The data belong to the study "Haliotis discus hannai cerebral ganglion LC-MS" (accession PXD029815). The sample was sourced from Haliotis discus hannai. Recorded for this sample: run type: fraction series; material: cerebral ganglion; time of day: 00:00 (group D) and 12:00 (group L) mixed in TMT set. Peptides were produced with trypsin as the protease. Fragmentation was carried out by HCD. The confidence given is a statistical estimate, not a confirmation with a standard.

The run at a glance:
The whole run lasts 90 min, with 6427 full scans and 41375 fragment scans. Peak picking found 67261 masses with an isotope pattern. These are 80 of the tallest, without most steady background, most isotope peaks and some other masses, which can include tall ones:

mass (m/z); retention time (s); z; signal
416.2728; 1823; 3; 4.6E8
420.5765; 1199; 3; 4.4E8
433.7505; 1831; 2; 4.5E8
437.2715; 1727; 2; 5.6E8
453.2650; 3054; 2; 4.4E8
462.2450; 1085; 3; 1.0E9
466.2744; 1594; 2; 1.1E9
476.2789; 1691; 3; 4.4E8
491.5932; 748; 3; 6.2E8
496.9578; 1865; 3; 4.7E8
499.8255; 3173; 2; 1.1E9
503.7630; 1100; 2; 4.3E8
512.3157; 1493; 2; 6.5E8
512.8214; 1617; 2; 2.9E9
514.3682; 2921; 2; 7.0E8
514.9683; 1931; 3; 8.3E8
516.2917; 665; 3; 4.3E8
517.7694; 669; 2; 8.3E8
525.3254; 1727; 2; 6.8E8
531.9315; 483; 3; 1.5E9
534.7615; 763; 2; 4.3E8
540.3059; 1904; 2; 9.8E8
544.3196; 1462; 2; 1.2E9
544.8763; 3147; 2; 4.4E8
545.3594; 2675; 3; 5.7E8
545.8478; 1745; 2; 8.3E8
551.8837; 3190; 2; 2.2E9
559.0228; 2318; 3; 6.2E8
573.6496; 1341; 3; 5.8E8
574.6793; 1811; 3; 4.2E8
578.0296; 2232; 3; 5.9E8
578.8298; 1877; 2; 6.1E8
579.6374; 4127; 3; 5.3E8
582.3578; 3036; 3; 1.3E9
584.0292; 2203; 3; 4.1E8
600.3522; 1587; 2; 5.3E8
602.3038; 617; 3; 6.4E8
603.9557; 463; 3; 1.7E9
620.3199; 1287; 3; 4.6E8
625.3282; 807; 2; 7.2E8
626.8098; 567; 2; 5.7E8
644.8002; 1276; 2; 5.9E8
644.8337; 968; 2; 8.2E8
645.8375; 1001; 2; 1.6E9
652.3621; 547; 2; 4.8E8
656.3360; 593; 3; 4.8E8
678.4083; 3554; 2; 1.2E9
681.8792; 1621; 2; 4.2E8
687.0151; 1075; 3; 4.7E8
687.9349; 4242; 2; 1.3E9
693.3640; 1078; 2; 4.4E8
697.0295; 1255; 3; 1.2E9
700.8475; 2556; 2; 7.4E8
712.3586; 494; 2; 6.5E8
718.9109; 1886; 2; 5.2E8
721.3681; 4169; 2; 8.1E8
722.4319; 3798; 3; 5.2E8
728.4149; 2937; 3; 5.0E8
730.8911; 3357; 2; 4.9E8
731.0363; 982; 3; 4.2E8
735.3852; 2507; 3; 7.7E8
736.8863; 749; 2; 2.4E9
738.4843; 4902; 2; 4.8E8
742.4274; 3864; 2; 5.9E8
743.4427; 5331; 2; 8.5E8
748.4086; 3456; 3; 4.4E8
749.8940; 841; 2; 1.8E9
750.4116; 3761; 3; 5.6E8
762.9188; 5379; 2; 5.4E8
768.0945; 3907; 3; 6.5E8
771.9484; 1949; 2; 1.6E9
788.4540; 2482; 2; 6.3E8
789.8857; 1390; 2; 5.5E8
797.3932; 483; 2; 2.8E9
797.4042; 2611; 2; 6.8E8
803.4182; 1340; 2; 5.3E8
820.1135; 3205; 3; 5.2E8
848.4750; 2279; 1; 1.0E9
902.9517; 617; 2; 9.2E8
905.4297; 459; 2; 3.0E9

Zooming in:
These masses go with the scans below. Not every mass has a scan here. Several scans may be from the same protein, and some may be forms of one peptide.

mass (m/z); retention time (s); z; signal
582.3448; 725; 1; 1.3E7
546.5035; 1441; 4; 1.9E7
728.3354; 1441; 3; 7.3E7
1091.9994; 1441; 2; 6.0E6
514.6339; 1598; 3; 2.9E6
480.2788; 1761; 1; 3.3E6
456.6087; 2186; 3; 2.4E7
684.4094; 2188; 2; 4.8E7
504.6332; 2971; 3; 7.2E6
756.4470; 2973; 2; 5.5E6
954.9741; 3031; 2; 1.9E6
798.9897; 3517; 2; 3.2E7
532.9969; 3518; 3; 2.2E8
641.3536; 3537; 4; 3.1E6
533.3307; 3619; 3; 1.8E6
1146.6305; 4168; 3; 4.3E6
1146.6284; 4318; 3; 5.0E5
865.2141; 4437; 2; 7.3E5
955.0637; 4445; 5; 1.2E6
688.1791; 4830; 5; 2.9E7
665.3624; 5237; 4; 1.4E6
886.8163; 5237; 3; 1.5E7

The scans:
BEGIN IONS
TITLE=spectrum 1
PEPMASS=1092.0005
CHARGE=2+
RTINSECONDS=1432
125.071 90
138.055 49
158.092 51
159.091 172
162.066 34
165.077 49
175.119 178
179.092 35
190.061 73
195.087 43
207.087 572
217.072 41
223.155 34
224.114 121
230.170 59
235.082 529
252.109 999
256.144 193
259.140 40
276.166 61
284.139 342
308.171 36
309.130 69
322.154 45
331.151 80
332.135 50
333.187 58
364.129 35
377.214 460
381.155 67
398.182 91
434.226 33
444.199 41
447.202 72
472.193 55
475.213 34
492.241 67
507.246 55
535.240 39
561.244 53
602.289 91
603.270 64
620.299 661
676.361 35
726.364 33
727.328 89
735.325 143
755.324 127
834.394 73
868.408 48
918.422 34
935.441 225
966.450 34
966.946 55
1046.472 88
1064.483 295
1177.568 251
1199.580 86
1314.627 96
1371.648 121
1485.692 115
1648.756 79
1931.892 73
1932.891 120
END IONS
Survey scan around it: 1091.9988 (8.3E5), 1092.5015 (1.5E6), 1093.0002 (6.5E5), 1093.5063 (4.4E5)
Match: HNPWYNGHIETVDQDTTR - 99%
Assigned peaks:
ion	m/z
y1-NH3	158.09
W immonium	159.09
y1	175.12
internal-GH	195.09
a2	224.11
b2-NH3	235.08
b2	252.11
internal-PW-CO	256.14
y2-NH3	259.14
y2	276.17
internal-PW	284.14
internal-GHI	308.17
internal-NGH	309.13
b3-H2O	331.15
b3-NH3	332.14
y3	377.21
internal-NPW	398.18
internal-PWY	447.20
internal-YNGH	472.19
y4-NH3	475.21
y4	492.24
a4	507.25
b4	535.24
internal-NPWY	561.24
y5-H2O	602.29
y5-NH3	603.27
y5	620.30
y6	735.33
internal-PWYNGH	755.32
y7	834.39
y8-NH3	918.42
y8	935.44
y16²⁺	966.45
y16²⁺ 13C	966.95
y9-H2O	1046.47
y9	1064.48
y10	1177.57
y11	1314.63
y12	1371.65
y13	1485.69
y14	1648.76
y16	1931.89
y16 13C	1932.89

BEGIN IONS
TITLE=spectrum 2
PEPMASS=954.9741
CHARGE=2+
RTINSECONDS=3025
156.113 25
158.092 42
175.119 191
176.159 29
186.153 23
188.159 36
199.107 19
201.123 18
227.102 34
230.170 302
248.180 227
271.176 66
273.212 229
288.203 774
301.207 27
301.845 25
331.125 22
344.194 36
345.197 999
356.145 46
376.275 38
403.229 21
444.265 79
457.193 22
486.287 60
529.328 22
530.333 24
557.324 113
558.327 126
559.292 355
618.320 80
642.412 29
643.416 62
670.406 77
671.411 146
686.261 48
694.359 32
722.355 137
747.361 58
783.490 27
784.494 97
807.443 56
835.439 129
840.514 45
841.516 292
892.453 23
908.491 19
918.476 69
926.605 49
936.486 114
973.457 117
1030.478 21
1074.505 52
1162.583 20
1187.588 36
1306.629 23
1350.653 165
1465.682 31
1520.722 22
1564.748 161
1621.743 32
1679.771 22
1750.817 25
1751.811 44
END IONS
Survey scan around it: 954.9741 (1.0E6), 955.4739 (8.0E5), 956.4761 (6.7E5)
Match: (tmt)-N(deam)VDYLTPEETNDLR - 99%
Assigned peaks:
ion	m/z
y1-NH3	158.09
y1	175.12
internal-TP	199.11
internal-PE	227.10
cleaved tag	230.17
y2-NH3	271.18
y2	288.20
internal-TND	331.13
b1	345.20
internal-PEE	356.15
y3	403.23
b2	444.27
internal-TPEE	457.19
b3	559.29
y5	618.32
internal-PEETND	686.26
a4	694.36
b4	722.36
y6	747.36
a5	807.44
b5	835.44
a6	908.49
b6-H2O	918.48
b6	936.49
y8	973.46
y9	1074.51
b8	1162.58
y10	1187.59
y11	1350.65
y12	1465.68
y13	1564.75
b12	1621.74

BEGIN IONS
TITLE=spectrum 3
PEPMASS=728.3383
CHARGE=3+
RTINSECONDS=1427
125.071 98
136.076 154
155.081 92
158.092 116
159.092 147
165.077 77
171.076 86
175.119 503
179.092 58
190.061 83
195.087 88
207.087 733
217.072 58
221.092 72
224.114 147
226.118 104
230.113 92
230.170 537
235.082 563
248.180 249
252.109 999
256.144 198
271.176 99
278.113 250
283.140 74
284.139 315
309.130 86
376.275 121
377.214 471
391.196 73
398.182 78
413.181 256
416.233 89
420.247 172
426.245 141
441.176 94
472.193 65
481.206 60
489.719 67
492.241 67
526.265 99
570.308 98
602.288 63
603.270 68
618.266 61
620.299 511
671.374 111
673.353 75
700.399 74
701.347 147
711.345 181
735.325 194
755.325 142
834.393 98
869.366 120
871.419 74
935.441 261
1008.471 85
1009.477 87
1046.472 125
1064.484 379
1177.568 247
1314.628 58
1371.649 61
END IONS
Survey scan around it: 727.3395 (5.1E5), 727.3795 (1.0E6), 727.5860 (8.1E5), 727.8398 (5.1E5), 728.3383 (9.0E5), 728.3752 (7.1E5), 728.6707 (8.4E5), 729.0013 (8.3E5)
The same neutral mass as scan 1, in a different charge state and at about the same time. The peaks in common include scan 1's y5, y6, y7, y8, y9, y10, y11 and y12.
Match: HNPWYNGHIETVDQDTTR - 99%
Assigned peaks:
ion	m/z
Y immonium	136.08
y1-NH3	158.09
W immonium	159.09
y1	175.12
internal-GH	195.09
a2	224.11
b2-NH3	235.08
b2	252.11
internal-PW-CO	256.14
internal-YN	278.11
internal-PW	284.14
internal-NGH	309.13
y3	377.21
internal-NPW	398.18
internal-YNGH	472.19
y4	492.24
y5-H2O	602.29
y5-NH3	603.27
internal-PWYNG	618.27
y5	620.30
y6	735.33
internal-PWYNGH	755.33
y7	834.39
b7	869.37
y8	935.44
y9-H2O	1046.47
y9	1064.48
y10	1177.57
y11	1314.63
y12	1371.65

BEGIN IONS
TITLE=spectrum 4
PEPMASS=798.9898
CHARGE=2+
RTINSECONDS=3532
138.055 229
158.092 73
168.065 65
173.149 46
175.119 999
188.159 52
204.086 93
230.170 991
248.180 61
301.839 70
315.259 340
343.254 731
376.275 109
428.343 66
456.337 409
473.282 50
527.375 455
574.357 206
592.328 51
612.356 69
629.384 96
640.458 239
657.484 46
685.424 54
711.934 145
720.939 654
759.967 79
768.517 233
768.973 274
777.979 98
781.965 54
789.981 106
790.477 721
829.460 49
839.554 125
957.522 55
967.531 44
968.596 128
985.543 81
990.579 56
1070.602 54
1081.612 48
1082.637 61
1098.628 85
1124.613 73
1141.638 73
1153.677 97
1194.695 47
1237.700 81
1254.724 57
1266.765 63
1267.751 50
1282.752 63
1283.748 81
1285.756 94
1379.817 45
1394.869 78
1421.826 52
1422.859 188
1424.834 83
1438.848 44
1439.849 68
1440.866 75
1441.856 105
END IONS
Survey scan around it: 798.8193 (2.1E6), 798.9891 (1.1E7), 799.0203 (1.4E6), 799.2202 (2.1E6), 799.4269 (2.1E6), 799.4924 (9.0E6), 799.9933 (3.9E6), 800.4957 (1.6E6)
Match: (tmt)-LLALQAENALRR - 99%
Assigned peaks:
ion	m/z
y1-NH3	158.09
y1	175.12
cleaved tag	230.17
a1	315.26
b1	343.25
a2	428.34
b2	456.34
b3	527.38
y5-NH3	612.36
y5	629.38
b4	640.46
b11²⁺	711.93
b5	768.52
parent-H2O²⁺	789.98
parent-NH3²⁺	790.48
y7	829.46
b6	839.55
y8	957.52
b7	968.60
y9	1070.60
b8	1082.64
y10-NH3	1124.61
y10	1141.64
b9	1153.68
y11-NH3	1237.70
y11	1254.72
b10	1266.77
a11	1394.87
b11	1422.86

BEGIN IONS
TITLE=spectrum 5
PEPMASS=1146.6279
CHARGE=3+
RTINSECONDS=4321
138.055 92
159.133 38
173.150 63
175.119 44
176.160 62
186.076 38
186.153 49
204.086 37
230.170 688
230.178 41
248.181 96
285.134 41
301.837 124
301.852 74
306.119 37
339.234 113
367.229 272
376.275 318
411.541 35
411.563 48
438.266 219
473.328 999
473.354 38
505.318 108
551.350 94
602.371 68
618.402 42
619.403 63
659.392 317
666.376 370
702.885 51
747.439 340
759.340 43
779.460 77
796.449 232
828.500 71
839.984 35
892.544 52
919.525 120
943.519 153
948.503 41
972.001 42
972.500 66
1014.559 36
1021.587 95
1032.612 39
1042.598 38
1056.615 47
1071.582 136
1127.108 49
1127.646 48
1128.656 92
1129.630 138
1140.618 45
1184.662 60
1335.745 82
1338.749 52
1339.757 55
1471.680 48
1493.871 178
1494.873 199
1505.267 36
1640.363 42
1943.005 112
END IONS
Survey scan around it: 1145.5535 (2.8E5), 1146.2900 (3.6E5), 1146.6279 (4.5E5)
Match: (tmt)-HALDLLEK(tmt)DPSAGGFNQLGAFHGEPK(tmt) isolated at M+2 - 99%
Assigned peaks:
ion	m/z
cleaved tag	230.17
internal-FH	285.13
a1	339.23
b1	367.23
y1	376.28
b2	438.27
y2	473.33
b3	551.35
y3	602.37
y4	659.39
b4	666.38
b9²⁺	747.44
b5	779.46
y5	796.45
b6	892.54
y6	943.52
y17²⁺	972.00
y17²⁺ 13C	972.50
y7	1014.56
b7	1021.59
y8	1071.58
y9	1184.66
b9	1493.87
b9 13C	1494.87
y17	1943.01

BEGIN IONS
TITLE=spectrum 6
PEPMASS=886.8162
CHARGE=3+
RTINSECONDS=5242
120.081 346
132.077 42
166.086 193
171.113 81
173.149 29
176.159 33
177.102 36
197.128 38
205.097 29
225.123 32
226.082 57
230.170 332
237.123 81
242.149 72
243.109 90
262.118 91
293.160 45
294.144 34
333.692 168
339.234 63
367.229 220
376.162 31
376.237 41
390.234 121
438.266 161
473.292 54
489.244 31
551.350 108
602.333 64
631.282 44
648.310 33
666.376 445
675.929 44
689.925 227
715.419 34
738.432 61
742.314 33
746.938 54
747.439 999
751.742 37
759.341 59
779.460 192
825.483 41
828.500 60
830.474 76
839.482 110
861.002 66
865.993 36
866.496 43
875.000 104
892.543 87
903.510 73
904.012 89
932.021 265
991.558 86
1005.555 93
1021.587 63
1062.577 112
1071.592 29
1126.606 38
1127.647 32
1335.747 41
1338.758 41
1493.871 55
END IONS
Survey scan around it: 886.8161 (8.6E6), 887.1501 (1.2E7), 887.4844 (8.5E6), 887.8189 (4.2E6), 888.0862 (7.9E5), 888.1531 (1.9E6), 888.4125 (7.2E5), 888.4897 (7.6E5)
Match: (tmt)-HALDLLEK(tmt)DPSAGGFNQLGAF - 99%
Assigned peaks:
ion	m/z
F immonium	120.08
y1	166.09
internal-LG	171.11
internal-GF-CO	177.10
internal-GF	205.10
cleaved tag	230.17
y2	237.12
internal-QL	242.15
internal-NQ	243.11
internal-FN	262.12
y3	294.14
b4²⁺	333.69
a1	339.23
b1	367.23
internal-GGFN	376.16
b5²⁺	390.23
b2	438.27
internal-K(tmt)D	473.29
b3	551.35
internal-EK(tmt)D	602.33
b4	666.38
b8²⁺	689.93
internal-LEK(tmt)D	715.42
b9-H2O²⁺	738.43
b9²⁺	747.44
b5	779.46
b11-H2O²⁺	830.47
b11²⁺	839.48
b12-H2O²⁺	865.99
b12-H2O²⁺ 13C	866.50
b12²⁺	875.00
b6	892.54
b13²⁺	903.51
b13²⁺ 13C	904.01
b14²⁺	932.02
b15²⁺	1005.56
b7	1021.59
b16²⁺	1062.58
b17²⁺	1126.61
b9	1493.87

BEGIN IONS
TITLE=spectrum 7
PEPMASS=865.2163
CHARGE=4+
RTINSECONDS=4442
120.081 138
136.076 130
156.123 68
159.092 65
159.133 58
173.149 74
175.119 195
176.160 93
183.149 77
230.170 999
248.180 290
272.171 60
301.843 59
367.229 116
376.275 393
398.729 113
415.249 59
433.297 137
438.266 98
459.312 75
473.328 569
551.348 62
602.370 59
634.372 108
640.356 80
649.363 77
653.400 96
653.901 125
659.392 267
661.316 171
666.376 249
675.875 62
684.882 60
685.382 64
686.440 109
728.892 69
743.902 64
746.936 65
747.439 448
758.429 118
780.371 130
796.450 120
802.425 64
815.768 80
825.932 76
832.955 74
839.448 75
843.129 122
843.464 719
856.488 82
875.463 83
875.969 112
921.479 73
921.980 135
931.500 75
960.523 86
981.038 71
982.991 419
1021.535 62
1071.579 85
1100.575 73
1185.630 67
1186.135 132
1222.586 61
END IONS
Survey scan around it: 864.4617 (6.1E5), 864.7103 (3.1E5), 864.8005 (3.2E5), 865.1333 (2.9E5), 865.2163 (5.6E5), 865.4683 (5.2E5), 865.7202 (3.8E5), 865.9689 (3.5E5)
Match: (tmt)-HALDLLEK(tmt)DPSAGGFNQLGAFHGEPK(tmt) and a sodium ion in place of a proton (+21.982 Da), position not fixed by the fragments - 40%
Assigned peaks:
ion	m/z
F immonium	120.08
cleaved tag	230.17
b1	367.23
y1	376.28
y5²⁺	398.73
b2	438.27
y2	473.33
b3	551.35
y3	602.37
y4	659.39
b4	666.38
b9²⁺	758.43
y5	796.45
y22³⁺	931.50
y8	1071.58
b18-NH3²⁺	1185.63
b18-NH3²⁺ 13C	1186.14

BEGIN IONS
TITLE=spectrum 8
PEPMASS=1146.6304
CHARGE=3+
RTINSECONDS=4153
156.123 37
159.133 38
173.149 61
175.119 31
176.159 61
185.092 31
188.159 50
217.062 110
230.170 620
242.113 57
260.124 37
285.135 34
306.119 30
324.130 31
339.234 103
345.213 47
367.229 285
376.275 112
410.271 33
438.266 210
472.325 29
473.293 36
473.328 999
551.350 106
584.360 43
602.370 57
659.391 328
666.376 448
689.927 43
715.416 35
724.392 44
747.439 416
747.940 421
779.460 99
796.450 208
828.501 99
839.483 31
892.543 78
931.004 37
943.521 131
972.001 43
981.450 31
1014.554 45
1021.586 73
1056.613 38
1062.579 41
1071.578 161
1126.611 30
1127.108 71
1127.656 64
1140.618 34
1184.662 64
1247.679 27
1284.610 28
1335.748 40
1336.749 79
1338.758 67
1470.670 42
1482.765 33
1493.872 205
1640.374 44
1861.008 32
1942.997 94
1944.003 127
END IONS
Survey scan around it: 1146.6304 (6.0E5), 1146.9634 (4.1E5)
Match: (tmt)-HALDLLEK(tmt)DPSAGGFNQLGAFHGEPK(tmt) isolated at M+2 - 99%
Assigned peaks:
ion	m/z
internal-PS	185.09
cleaved tag	230.17
internal-FH	285.14
internal-HGE-H2O	306.12
internal-HGE	324.13
a1	339.23
b1	367.23
y1	376.28
a2	410.27
b2	438.27
internal-K(tmt)D	473.29
y2	473.33
b3	551.35
y3-H2O	584.36
y3	602.37
y4	659.39
b4	666.38
b8²⁺	689.93
internal-LEK(tmt)D	715.42
b9²⁺	747.44
b9²⁺ 13C	747.94
b5	779.46
y5	796.45
b11²⁺	839.48
b6	892.54
y6	943.52
y17²⁺	972.00
y7	1014.55
b7	1021.59
b16²⁺	1062.58
y8	1071.58
b17²⁺	1126.61
b17²⁺ 13C	1127.11
y9	1184.66
b9	1493.87
y17	1943.00
y17 13C	1944.00

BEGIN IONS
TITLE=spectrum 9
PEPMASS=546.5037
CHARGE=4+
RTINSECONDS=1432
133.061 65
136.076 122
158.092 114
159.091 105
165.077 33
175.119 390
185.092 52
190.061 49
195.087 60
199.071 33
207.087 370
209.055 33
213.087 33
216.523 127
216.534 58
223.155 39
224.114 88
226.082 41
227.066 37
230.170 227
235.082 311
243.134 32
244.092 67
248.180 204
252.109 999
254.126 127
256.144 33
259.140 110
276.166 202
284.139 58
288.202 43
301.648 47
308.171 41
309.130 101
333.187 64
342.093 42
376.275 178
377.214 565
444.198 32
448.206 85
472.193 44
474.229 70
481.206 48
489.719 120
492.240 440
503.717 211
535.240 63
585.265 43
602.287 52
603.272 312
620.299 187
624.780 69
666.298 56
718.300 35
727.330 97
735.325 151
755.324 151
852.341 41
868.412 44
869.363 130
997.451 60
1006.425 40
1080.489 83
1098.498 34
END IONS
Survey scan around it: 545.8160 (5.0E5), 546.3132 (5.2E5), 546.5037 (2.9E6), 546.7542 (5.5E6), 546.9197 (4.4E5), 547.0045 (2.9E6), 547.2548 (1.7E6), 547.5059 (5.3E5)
Same neutral mass as scan 1, at another charge and at about the same time. The peaks in common include scan 1's b2, b4, y1, y2, y3, y4, y5 and y6.
Match: HNPWYNGHIETVDQDTTR - 99%
Assigned peaks:
ion	m/z
Y immonium	136.08
y1-NH3	158.09
W immonium	159.09
y1	175.12
internal-GH	195.09
a2	224.11
b2-NH3	235.08
internal-IE	243.13
internal-DQ	244.09
b2	252.11
internal-PW-CO	256.14
y2-NH3	259.14
y2	276.17
internal-PW	284.14
y5-H2O²⁺	301.65
internal-GHI	308.17
internal-NGH	309.13
y3	377.21
internal-YNGH	472.19
y4-H2O	474.23
y4	492.24
b8²⁺	503.72
b4	535.24
y5-H2O	602.29
y5-NH3	603.27
y5	620.30
b10²⁺	624.78
b11-H2O²⁺	666.30
y6-NH3	718.30
y6	735.33
internal-PWYNGH	755.32
b7-NH3	852.34
b7	869.36
b8	1006.43

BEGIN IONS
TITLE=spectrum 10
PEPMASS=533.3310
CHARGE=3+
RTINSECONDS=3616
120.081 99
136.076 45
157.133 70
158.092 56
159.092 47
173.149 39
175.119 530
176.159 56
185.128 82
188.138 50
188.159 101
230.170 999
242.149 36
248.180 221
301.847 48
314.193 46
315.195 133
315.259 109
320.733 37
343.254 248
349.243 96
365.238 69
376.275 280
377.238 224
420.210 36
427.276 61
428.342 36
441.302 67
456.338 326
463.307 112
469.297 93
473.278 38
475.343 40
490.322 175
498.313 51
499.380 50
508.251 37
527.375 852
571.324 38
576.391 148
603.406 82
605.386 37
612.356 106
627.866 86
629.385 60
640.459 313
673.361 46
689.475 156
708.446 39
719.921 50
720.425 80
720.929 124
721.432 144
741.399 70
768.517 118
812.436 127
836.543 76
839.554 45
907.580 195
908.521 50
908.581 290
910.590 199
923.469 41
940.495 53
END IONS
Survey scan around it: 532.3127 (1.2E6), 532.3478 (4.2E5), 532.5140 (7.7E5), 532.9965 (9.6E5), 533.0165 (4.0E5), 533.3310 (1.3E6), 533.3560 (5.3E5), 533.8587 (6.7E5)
Match: (tmt)-LLALQAENALRR isolated at M+1 - 99%
Assigned peaks:
ion	m/z
internal-LA-CO	157.13
y1-NH3	158.09
y1	175.12
internal-LA	185.13
cleaved tag	230.17
internal-LQ	242.15
y2-NH3	314.19
y5²⁺	315.20
a1	315.26
b1	343.25
y3-NH3	427.28
a2	428.34
b2	456.34
y4-NH3	498.31
a3	499.38
b3	527.38
y10²⁺	571.32
y5-NH3	612.36
y11²⁺	627.87
y5	629.39
b4	640.46
y6-NH3	741.40
b5	768.52
y7-NH3	812.44
b6	839.55
y8-NH3	940.50

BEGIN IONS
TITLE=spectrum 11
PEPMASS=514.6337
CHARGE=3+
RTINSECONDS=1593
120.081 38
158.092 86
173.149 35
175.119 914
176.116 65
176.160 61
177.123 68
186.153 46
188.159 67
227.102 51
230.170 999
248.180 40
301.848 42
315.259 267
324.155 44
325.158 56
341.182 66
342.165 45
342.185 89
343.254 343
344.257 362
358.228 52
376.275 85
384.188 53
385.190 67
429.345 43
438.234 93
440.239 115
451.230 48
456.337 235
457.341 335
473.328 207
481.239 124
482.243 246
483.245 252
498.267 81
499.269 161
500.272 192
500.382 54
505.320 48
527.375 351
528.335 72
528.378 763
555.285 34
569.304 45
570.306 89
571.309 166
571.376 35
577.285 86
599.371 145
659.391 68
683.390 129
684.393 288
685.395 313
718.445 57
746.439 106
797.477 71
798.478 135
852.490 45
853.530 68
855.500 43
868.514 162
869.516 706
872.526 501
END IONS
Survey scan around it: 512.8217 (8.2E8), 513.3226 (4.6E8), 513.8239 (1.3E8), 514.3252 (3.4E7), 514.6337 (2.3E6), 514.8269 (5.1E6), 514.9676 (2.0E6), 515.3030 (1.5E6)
Match: (tmt)-QLGAFHGEPK(tmt) - 85%
Assigned peaks:
ion	m/z
F immonium	120.08
cleaved tag	230.17
b1	358.23
y1	376.28
y2	473.33
y7-NH3²⁺	499.27
b3	528.34
a4	571.38
b4	599.37
y4	659.39
a5	718.45
b5	746.44

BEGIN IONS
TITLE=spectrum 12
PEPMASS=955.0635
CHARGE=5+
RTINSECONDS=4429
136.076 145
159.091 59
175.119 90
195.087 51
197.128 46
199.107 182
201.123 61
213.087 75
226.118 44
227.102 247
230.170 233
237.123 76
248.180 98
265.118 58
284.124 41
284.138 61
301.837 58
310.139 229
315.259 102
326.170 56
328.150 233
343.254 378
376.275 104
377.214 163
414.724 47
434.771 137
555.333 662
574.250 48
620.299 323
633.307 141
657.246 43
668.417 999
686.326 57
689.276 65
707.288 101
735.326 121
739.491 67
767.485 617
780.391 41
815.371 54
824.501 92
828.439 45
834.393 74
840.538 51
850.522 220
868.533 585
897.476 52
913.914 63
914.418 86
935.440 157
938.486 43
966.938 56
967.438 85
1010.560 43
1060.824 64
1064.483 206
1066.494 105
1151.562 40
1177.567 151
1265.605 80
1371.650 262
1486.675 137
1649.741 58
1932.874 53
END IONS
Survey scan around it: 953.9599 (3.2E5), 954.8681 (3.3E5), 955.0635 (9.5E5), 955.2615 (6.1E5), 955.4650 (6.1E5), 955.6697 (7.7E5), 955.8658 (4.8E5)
Compared with scan 3, this peptide measures about 2588.29 Da heavier. The peaks in common include that scan's y3, y5, y6, y7, y8, y9, y10 and y12.
Match: (tmt)-LPDLVTPETYTDPSDNQDK(tmt)HNPWYN(deam)GHIETVDQDTTR - 99%
Assigned peaks:
ion	m/z
Y immonium	136.08
W immonium	159.09
y1	175.12
internal-GH	195.09
internal-TP	199.11
internal-VT	201.12
internal-PD	213.09
internal-PE	227.10
cleaved tag	230.17
internal-TY-CO	237.12
internal-TY	265.12
internal-PW	284.14
internal-TPE-H2O	310.14
a1	315.26
internal-PDL	326.17
internal-TPE	328.15
b1	343.25
y3	377.21
b3	555.33
y5	620.30
internal-PSDNQD	657.25
b4	668.42
y12²⁺	686.33
internal-PETYTD	707.29
y6	735.33
a5	739.49
b5	767.49
y7	834.39
a6	840.54
b6-H2O	850.52
b6	868.53
y8	935.44
y16²⁺	966.94
y16²⁺ 13C	967.44
y9	1064.48
y25³⁺	1066.49
y10	1177.57
y12	1371.65
y13	1486.68
y14	1649.74
y16	1932.87

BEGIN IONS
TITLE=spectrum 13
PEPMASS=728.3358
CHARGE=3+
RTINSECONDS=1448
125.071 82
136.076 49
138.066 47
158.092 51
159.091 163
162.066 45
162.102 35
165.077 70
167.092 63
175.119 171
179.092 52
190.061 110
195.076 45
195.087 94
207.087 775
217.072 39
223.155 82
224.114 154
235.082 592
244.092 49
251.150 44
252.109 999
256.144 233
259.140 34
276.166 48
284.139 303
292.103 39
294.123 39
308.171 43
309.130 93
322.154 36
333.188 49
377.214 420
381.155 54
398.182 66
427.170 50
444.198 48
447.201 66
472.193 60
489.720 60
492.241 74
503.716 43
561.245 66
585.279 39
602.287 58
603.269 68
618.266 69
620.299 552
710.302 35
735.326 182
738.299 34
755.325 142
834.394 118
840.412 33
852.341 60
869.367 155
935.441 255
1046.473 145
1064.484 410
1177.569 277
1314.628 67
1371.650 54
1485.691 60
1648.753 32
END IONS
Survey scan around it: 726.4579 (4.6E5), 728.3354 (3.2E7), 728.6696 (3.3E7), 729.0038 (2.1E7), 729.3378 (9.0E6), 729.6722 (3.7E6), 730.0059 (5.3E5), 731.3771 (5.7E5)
Same neutral mass as scan 9, at another charge and at about the same time. The peaks in common include that scan's b7, b8²⁺, y1, y2, y3, y4, y5 and y6.
Match: HNPWYNGHIETVDQDTTR - 99%
Assigned peaks:
ion	m/z
Y immonium	136.08
y1-NH3	158.09
W immonium	159.09
internal-GH-CO	167.09
y1	175.12
internal-GH	195.09
internal-HI-CO	223.16
a2	224.11
b2-NH3	235.08
internal-DQ	244.09
internal-HI	251.15
b2	252.11
internal-PW-CO	256.14
y2-NH3	259.14
y2	276.17
internal-PW	284.14
internal-GHI	308.17
internal-NGH	309.13
y3	377.21
internal-NPW	398.18
internal-PWY	447.20
internal-YNGH	472.19
y4	492.24
b8²⁺	503.72
internal-NPWY	561.25
y5-H2O	602.29
y5-NH3	603.27
internal-PWYNG	618.27
y5	620.30
y6	735.33
internal-PWYNGH	755.33
y7	834.39
b7-NH3	852.34
b7	869.37
y8	935.44
y9-H2O	1046.47
y9	1064.48
y10	1177.57
y11	1314.63
y12	1371.65
y13	1485.69
y14	1648.75

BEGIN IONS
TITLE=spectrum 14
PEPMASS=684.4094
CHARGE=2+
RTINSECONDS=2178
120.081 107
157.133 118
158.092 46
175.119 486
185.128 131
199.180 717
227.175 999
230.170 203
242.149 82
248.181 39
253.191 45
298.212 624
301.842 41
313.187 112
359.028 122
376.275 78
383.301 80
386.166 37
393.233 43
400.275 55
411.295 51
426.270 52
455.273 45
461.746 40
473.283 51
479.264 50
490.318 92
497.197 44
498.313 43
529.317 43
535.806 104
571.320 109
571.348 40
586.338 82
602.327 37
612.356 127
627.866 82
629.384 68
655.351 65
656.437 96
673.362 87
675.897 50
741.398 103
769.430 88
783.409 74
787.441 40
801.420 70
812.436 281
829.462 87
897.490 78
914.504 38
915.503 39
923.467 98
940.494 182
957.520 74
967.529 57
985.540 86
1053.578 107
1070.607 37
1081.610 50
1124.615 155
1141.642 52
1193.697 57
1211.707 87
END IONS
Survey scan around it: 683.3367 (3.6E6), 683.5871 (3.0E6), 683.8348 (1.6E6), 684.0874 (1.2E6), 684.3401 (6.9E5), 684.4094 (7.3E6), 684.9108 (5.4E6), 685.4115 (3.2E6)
Compared with scan 4, the neutral mass is about 229.16 Da lighter. The peaks in common include that scan's y1, y5, y7, y8, y9 and y10. Shifted by that mass: that scan's b2 to 227.18, b3 to 298.21, b4 to 411.30, b11 to 1193.70.
Match: LLALQAENALRR - 99%
Assigned peaks:
ion	m/z
internal-LA-CO	157.13
y1-NH3	158.09
y1	175.12
internal-LA	185.13
a2	199.18
b2	227.18
internal-LQ	242.15
b3	298.21
internal-ALQ	313.19
a4	383.30
internal-AENA	386.17
b4	411.30
internal-LALQ	426.27
internal-NALR	455.27
y8²⁺	479.26
y4-NH3	498.31
y9²⁺	535.81
y10²⁺	571.32
y5-NH3	612.36
y11²⁺	627.87
y5	629.38
parent-NH3²⁺	675.90
y6-NH3	741.40
y7-NH3	812.44
y7	829.46
y8-NH3	940.49
y8	957.52
y9-NH3	1053.58
y9	1070.61
y10-NH3	1124.62
y10	1141.64
b11	1193.70

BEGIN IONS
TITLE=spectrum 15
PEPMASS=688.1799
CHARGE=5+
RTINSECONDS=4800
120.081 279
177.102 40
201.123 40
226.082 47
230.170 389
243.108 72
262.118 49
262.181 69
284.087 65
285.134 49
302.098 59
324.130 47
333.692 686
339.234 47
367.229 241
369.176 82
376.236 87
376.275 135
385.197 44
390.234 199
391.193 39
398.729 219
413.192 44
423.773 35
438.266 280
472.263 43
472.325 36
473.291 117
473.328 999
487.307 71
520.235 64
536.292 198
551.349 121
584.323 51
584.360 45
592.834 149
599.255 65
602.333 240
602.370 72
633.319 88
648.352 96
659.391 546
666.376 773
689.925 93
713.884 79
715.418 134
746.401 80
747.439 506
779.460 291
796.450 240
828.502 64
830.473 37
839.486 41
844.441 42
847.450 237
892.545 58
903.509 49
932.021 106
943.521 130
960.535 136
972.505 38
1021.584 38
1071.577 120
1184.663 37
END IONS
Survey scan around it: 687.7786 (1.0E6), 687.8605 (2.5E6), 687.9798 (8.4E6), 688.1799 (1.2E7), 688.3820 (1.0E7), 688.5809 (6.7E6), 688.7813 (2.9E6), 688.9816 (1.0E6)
Match: (tmt)-HALDLLEK(tmt)DPSAGGFNQLGAFHGEPK(tmt) isolated at M+1 - 99%
Assigned peaks:
ion	m/z
F immonium	120.08
cleaved tag	230.17
internal-NQ	243.11
internal-FN	262.12
internal-FH	285.13
internal-HGE	324.13
b4²⁺	333.69
a1	339.23
b1	367.23
y1	376.28
b5²⁺	390.23
y5²⁺	398.73
internal-GAFH	413.19
b2	438.27
y6²⁺	472.26
internal-K(tmt)D	473.29
y2	473.33
internal-EK(tmt)	487.31
y8²⁺	536.29
b3	551.35
y9-NH3²⁺	584.32
y3-H2O	584.36
y9²⁺	592.83
internal-EK(tmt)D	602.33
y3	602.37
y10-NH3²⁺	648.35
y4	659.39
b4	666.38
b8²⁺	689.93
y11²⁺	713.88
internal-LEK(tmt)D	715.42
b9²⁺	747.44
b5	779.46
y5	796.45
b11-H2O²⁺	830.47
b11²⁺	839.49
y14²⁺	844.44
b6	892.55
b13²⁺	903.51
b14²⁺	932.02
y6	943.52
b7	1021.58
y8	1071.58
y9	1184.66

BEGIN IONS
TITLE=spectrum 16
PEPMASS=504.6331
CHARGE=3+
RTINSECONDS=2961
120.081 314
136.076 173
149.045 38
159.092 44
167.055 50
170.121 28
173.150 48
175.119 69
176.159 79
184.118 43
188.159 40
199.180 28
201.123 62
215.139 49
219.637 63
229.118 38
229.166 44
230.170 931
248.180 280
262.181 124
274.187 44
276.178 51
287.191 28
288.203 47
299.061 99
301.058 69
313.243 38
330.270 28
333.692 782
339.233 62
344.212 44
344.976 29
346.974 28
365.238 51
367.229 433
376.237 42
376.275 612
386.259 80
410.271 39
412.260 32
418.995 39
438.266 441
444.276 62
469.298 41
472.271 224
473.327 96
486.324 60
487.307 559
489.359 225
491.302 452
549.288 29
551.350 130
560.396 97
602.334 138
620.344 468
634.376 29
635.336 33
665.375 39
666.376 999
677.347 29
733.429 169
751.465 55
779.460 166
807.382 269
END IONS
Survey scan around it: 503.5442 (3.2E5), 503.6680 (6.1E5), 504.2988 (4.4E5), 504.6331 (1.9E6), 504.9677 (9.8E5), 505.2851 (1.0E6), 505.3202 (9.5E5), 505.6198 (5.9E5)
Compared with scan 6, the neutral mass is about 1146.55 Da lighter. Shared peaks include scan 6's b1, b2, b3, b4, b4²⁺ and b5.
Match: (tmt)-HALDLLEK(tmt)D - 99%
Assigned peaks:
ion	m/z
b1²⁺	184.12
internal-LD-CO	201.12
b2²⁺	219.64
internal-LD	229.12
cleaved tag	230.17
b3²⁺	276.18
b4²⁺	333.69
a1	339.23
b1	367.23
a2	410.27
b2	438.27
internal-EK(tmt)-H2O	469.30
y6-H2O²⁺	472.27
internal-EK(tmt)	487.31
y2	491.30
b3	551.35
y3-H2O	602.33
y3	620.34
b4	666.38
y4	733.43
a5	751.47
b5	779.46

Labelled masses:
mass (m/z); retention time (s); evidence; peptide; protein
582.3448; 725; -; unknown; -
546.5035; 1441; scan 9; HNPWYNGHIETVDQDTTR; Hemocyanin type 1 (A0A7R6RYX0)
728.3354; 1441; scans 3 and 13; HNPWYNGHIETVDQDTTR; Hemocyanin type 1 (A0A7R6RYX0)
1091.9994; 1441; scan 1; HNPWYNGHIETVDQDTTR; Hemocyanin type 1 (A0A7R6RYX0)
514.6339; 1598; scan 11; (tmt)-QLGAFHGEPK(tmt); Hemocyanin type 1 (A0A7R6RYX0)
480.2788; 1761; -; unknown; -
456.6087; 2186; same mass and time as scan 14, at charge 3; LLALQAENALRR; Hemocyanin type 1 (A0A7R6RYX0)
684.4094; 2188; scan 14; LLALQAENALRR; Hemocyanin type 1 (A0A7R6RYX0)
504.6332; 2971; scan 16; (tmt)-HALDLLEK(tmt)D; Hemocyanin type 1 (A0A7R6RYX0)
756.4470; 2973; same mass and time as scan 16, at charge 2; (tmt)-HALDLLEK(tmt)D; Hemocyanin type 1 (A0A7R6RYX0)
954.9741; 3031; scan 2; (tmt)-N(deam)VDYLTPEETNDLR; Hemocyanin type 1 (A0A7R6RYX0)
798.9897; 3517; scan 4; (tmt)-LLALQAENALRR; Hemocyanin type 1 (A0A7R6RYX0)
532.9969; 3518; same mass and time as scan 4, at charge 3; (tmt)-LLALQAENALRR; Hemocyanin type 1 (A0A7R6RYX0)
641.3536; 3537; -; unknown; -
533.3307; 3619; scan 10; (tmt)-LLALQAENALRR isolated at M+1; Hemocyanin type 1 (A0A7R6RYX0)
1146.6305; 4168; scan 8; (tmt)-HALDLLEK(tmt)DPSAGGFNQLGAFHGEPK(tmt) isolated at M+2; Hemocyanin type 1 (A0A7R6RYX0)
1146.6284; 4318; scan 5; (tmt)-HALDLLEK(tmt)DPSAGGFNQLGAFHGEPK(tmt) isolated at M+2; Hemocyanin type 1 (A0A7R6RYX0)
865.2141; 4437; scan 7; (tmt)-HALDLLEK(tmt)DPSAGGFNQLGAFHGEPK(tmt), carrying a sodium ion in place of a proton (+21.982 Da) at an undetermined site (only a guess); Hemocyanin type 1 (A0A7R6RYX0), if the peptide is right
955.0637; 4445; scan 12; (tmt)-LPDLVTPETYTDPSDNQDK(tmt)HNPWYN(deam)GHIETVDQDTTR; Hemocyanin type 1 (A0A7R6RYX0)
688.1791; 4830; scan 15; (tmt)-HALDLLEK(tmt)DPSAGGFNQLGAFHGEPK(tmt) isolated at M+1; Hemocyanin type 1 (A0A7R6RYX0)
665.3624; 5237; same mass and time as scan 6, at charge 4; (tmt)-HALDLLEK(tmt)DPSAGGFNQLGAF; Hemocyanin type 1 (A0A7R6RYX0)
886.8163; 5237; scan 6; (tmt)-HALDLLEK(tmt)DPSAGGFNQLGAF; Hemocyanin type 1 (A0A7R6RYX0)

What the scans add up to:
- Scans 1, 2, 3, 4, 5, 6, 8, 9, 10, 11, 12, 13, 14, 15 and 16: 8 peptides of Hemocyanin type 1 (A0A7R6RYX0, Haliotis discus). These scans cover residues 858-897, 924-935 and 954-990 of its 3420 residues. Scan 7 may belong here too.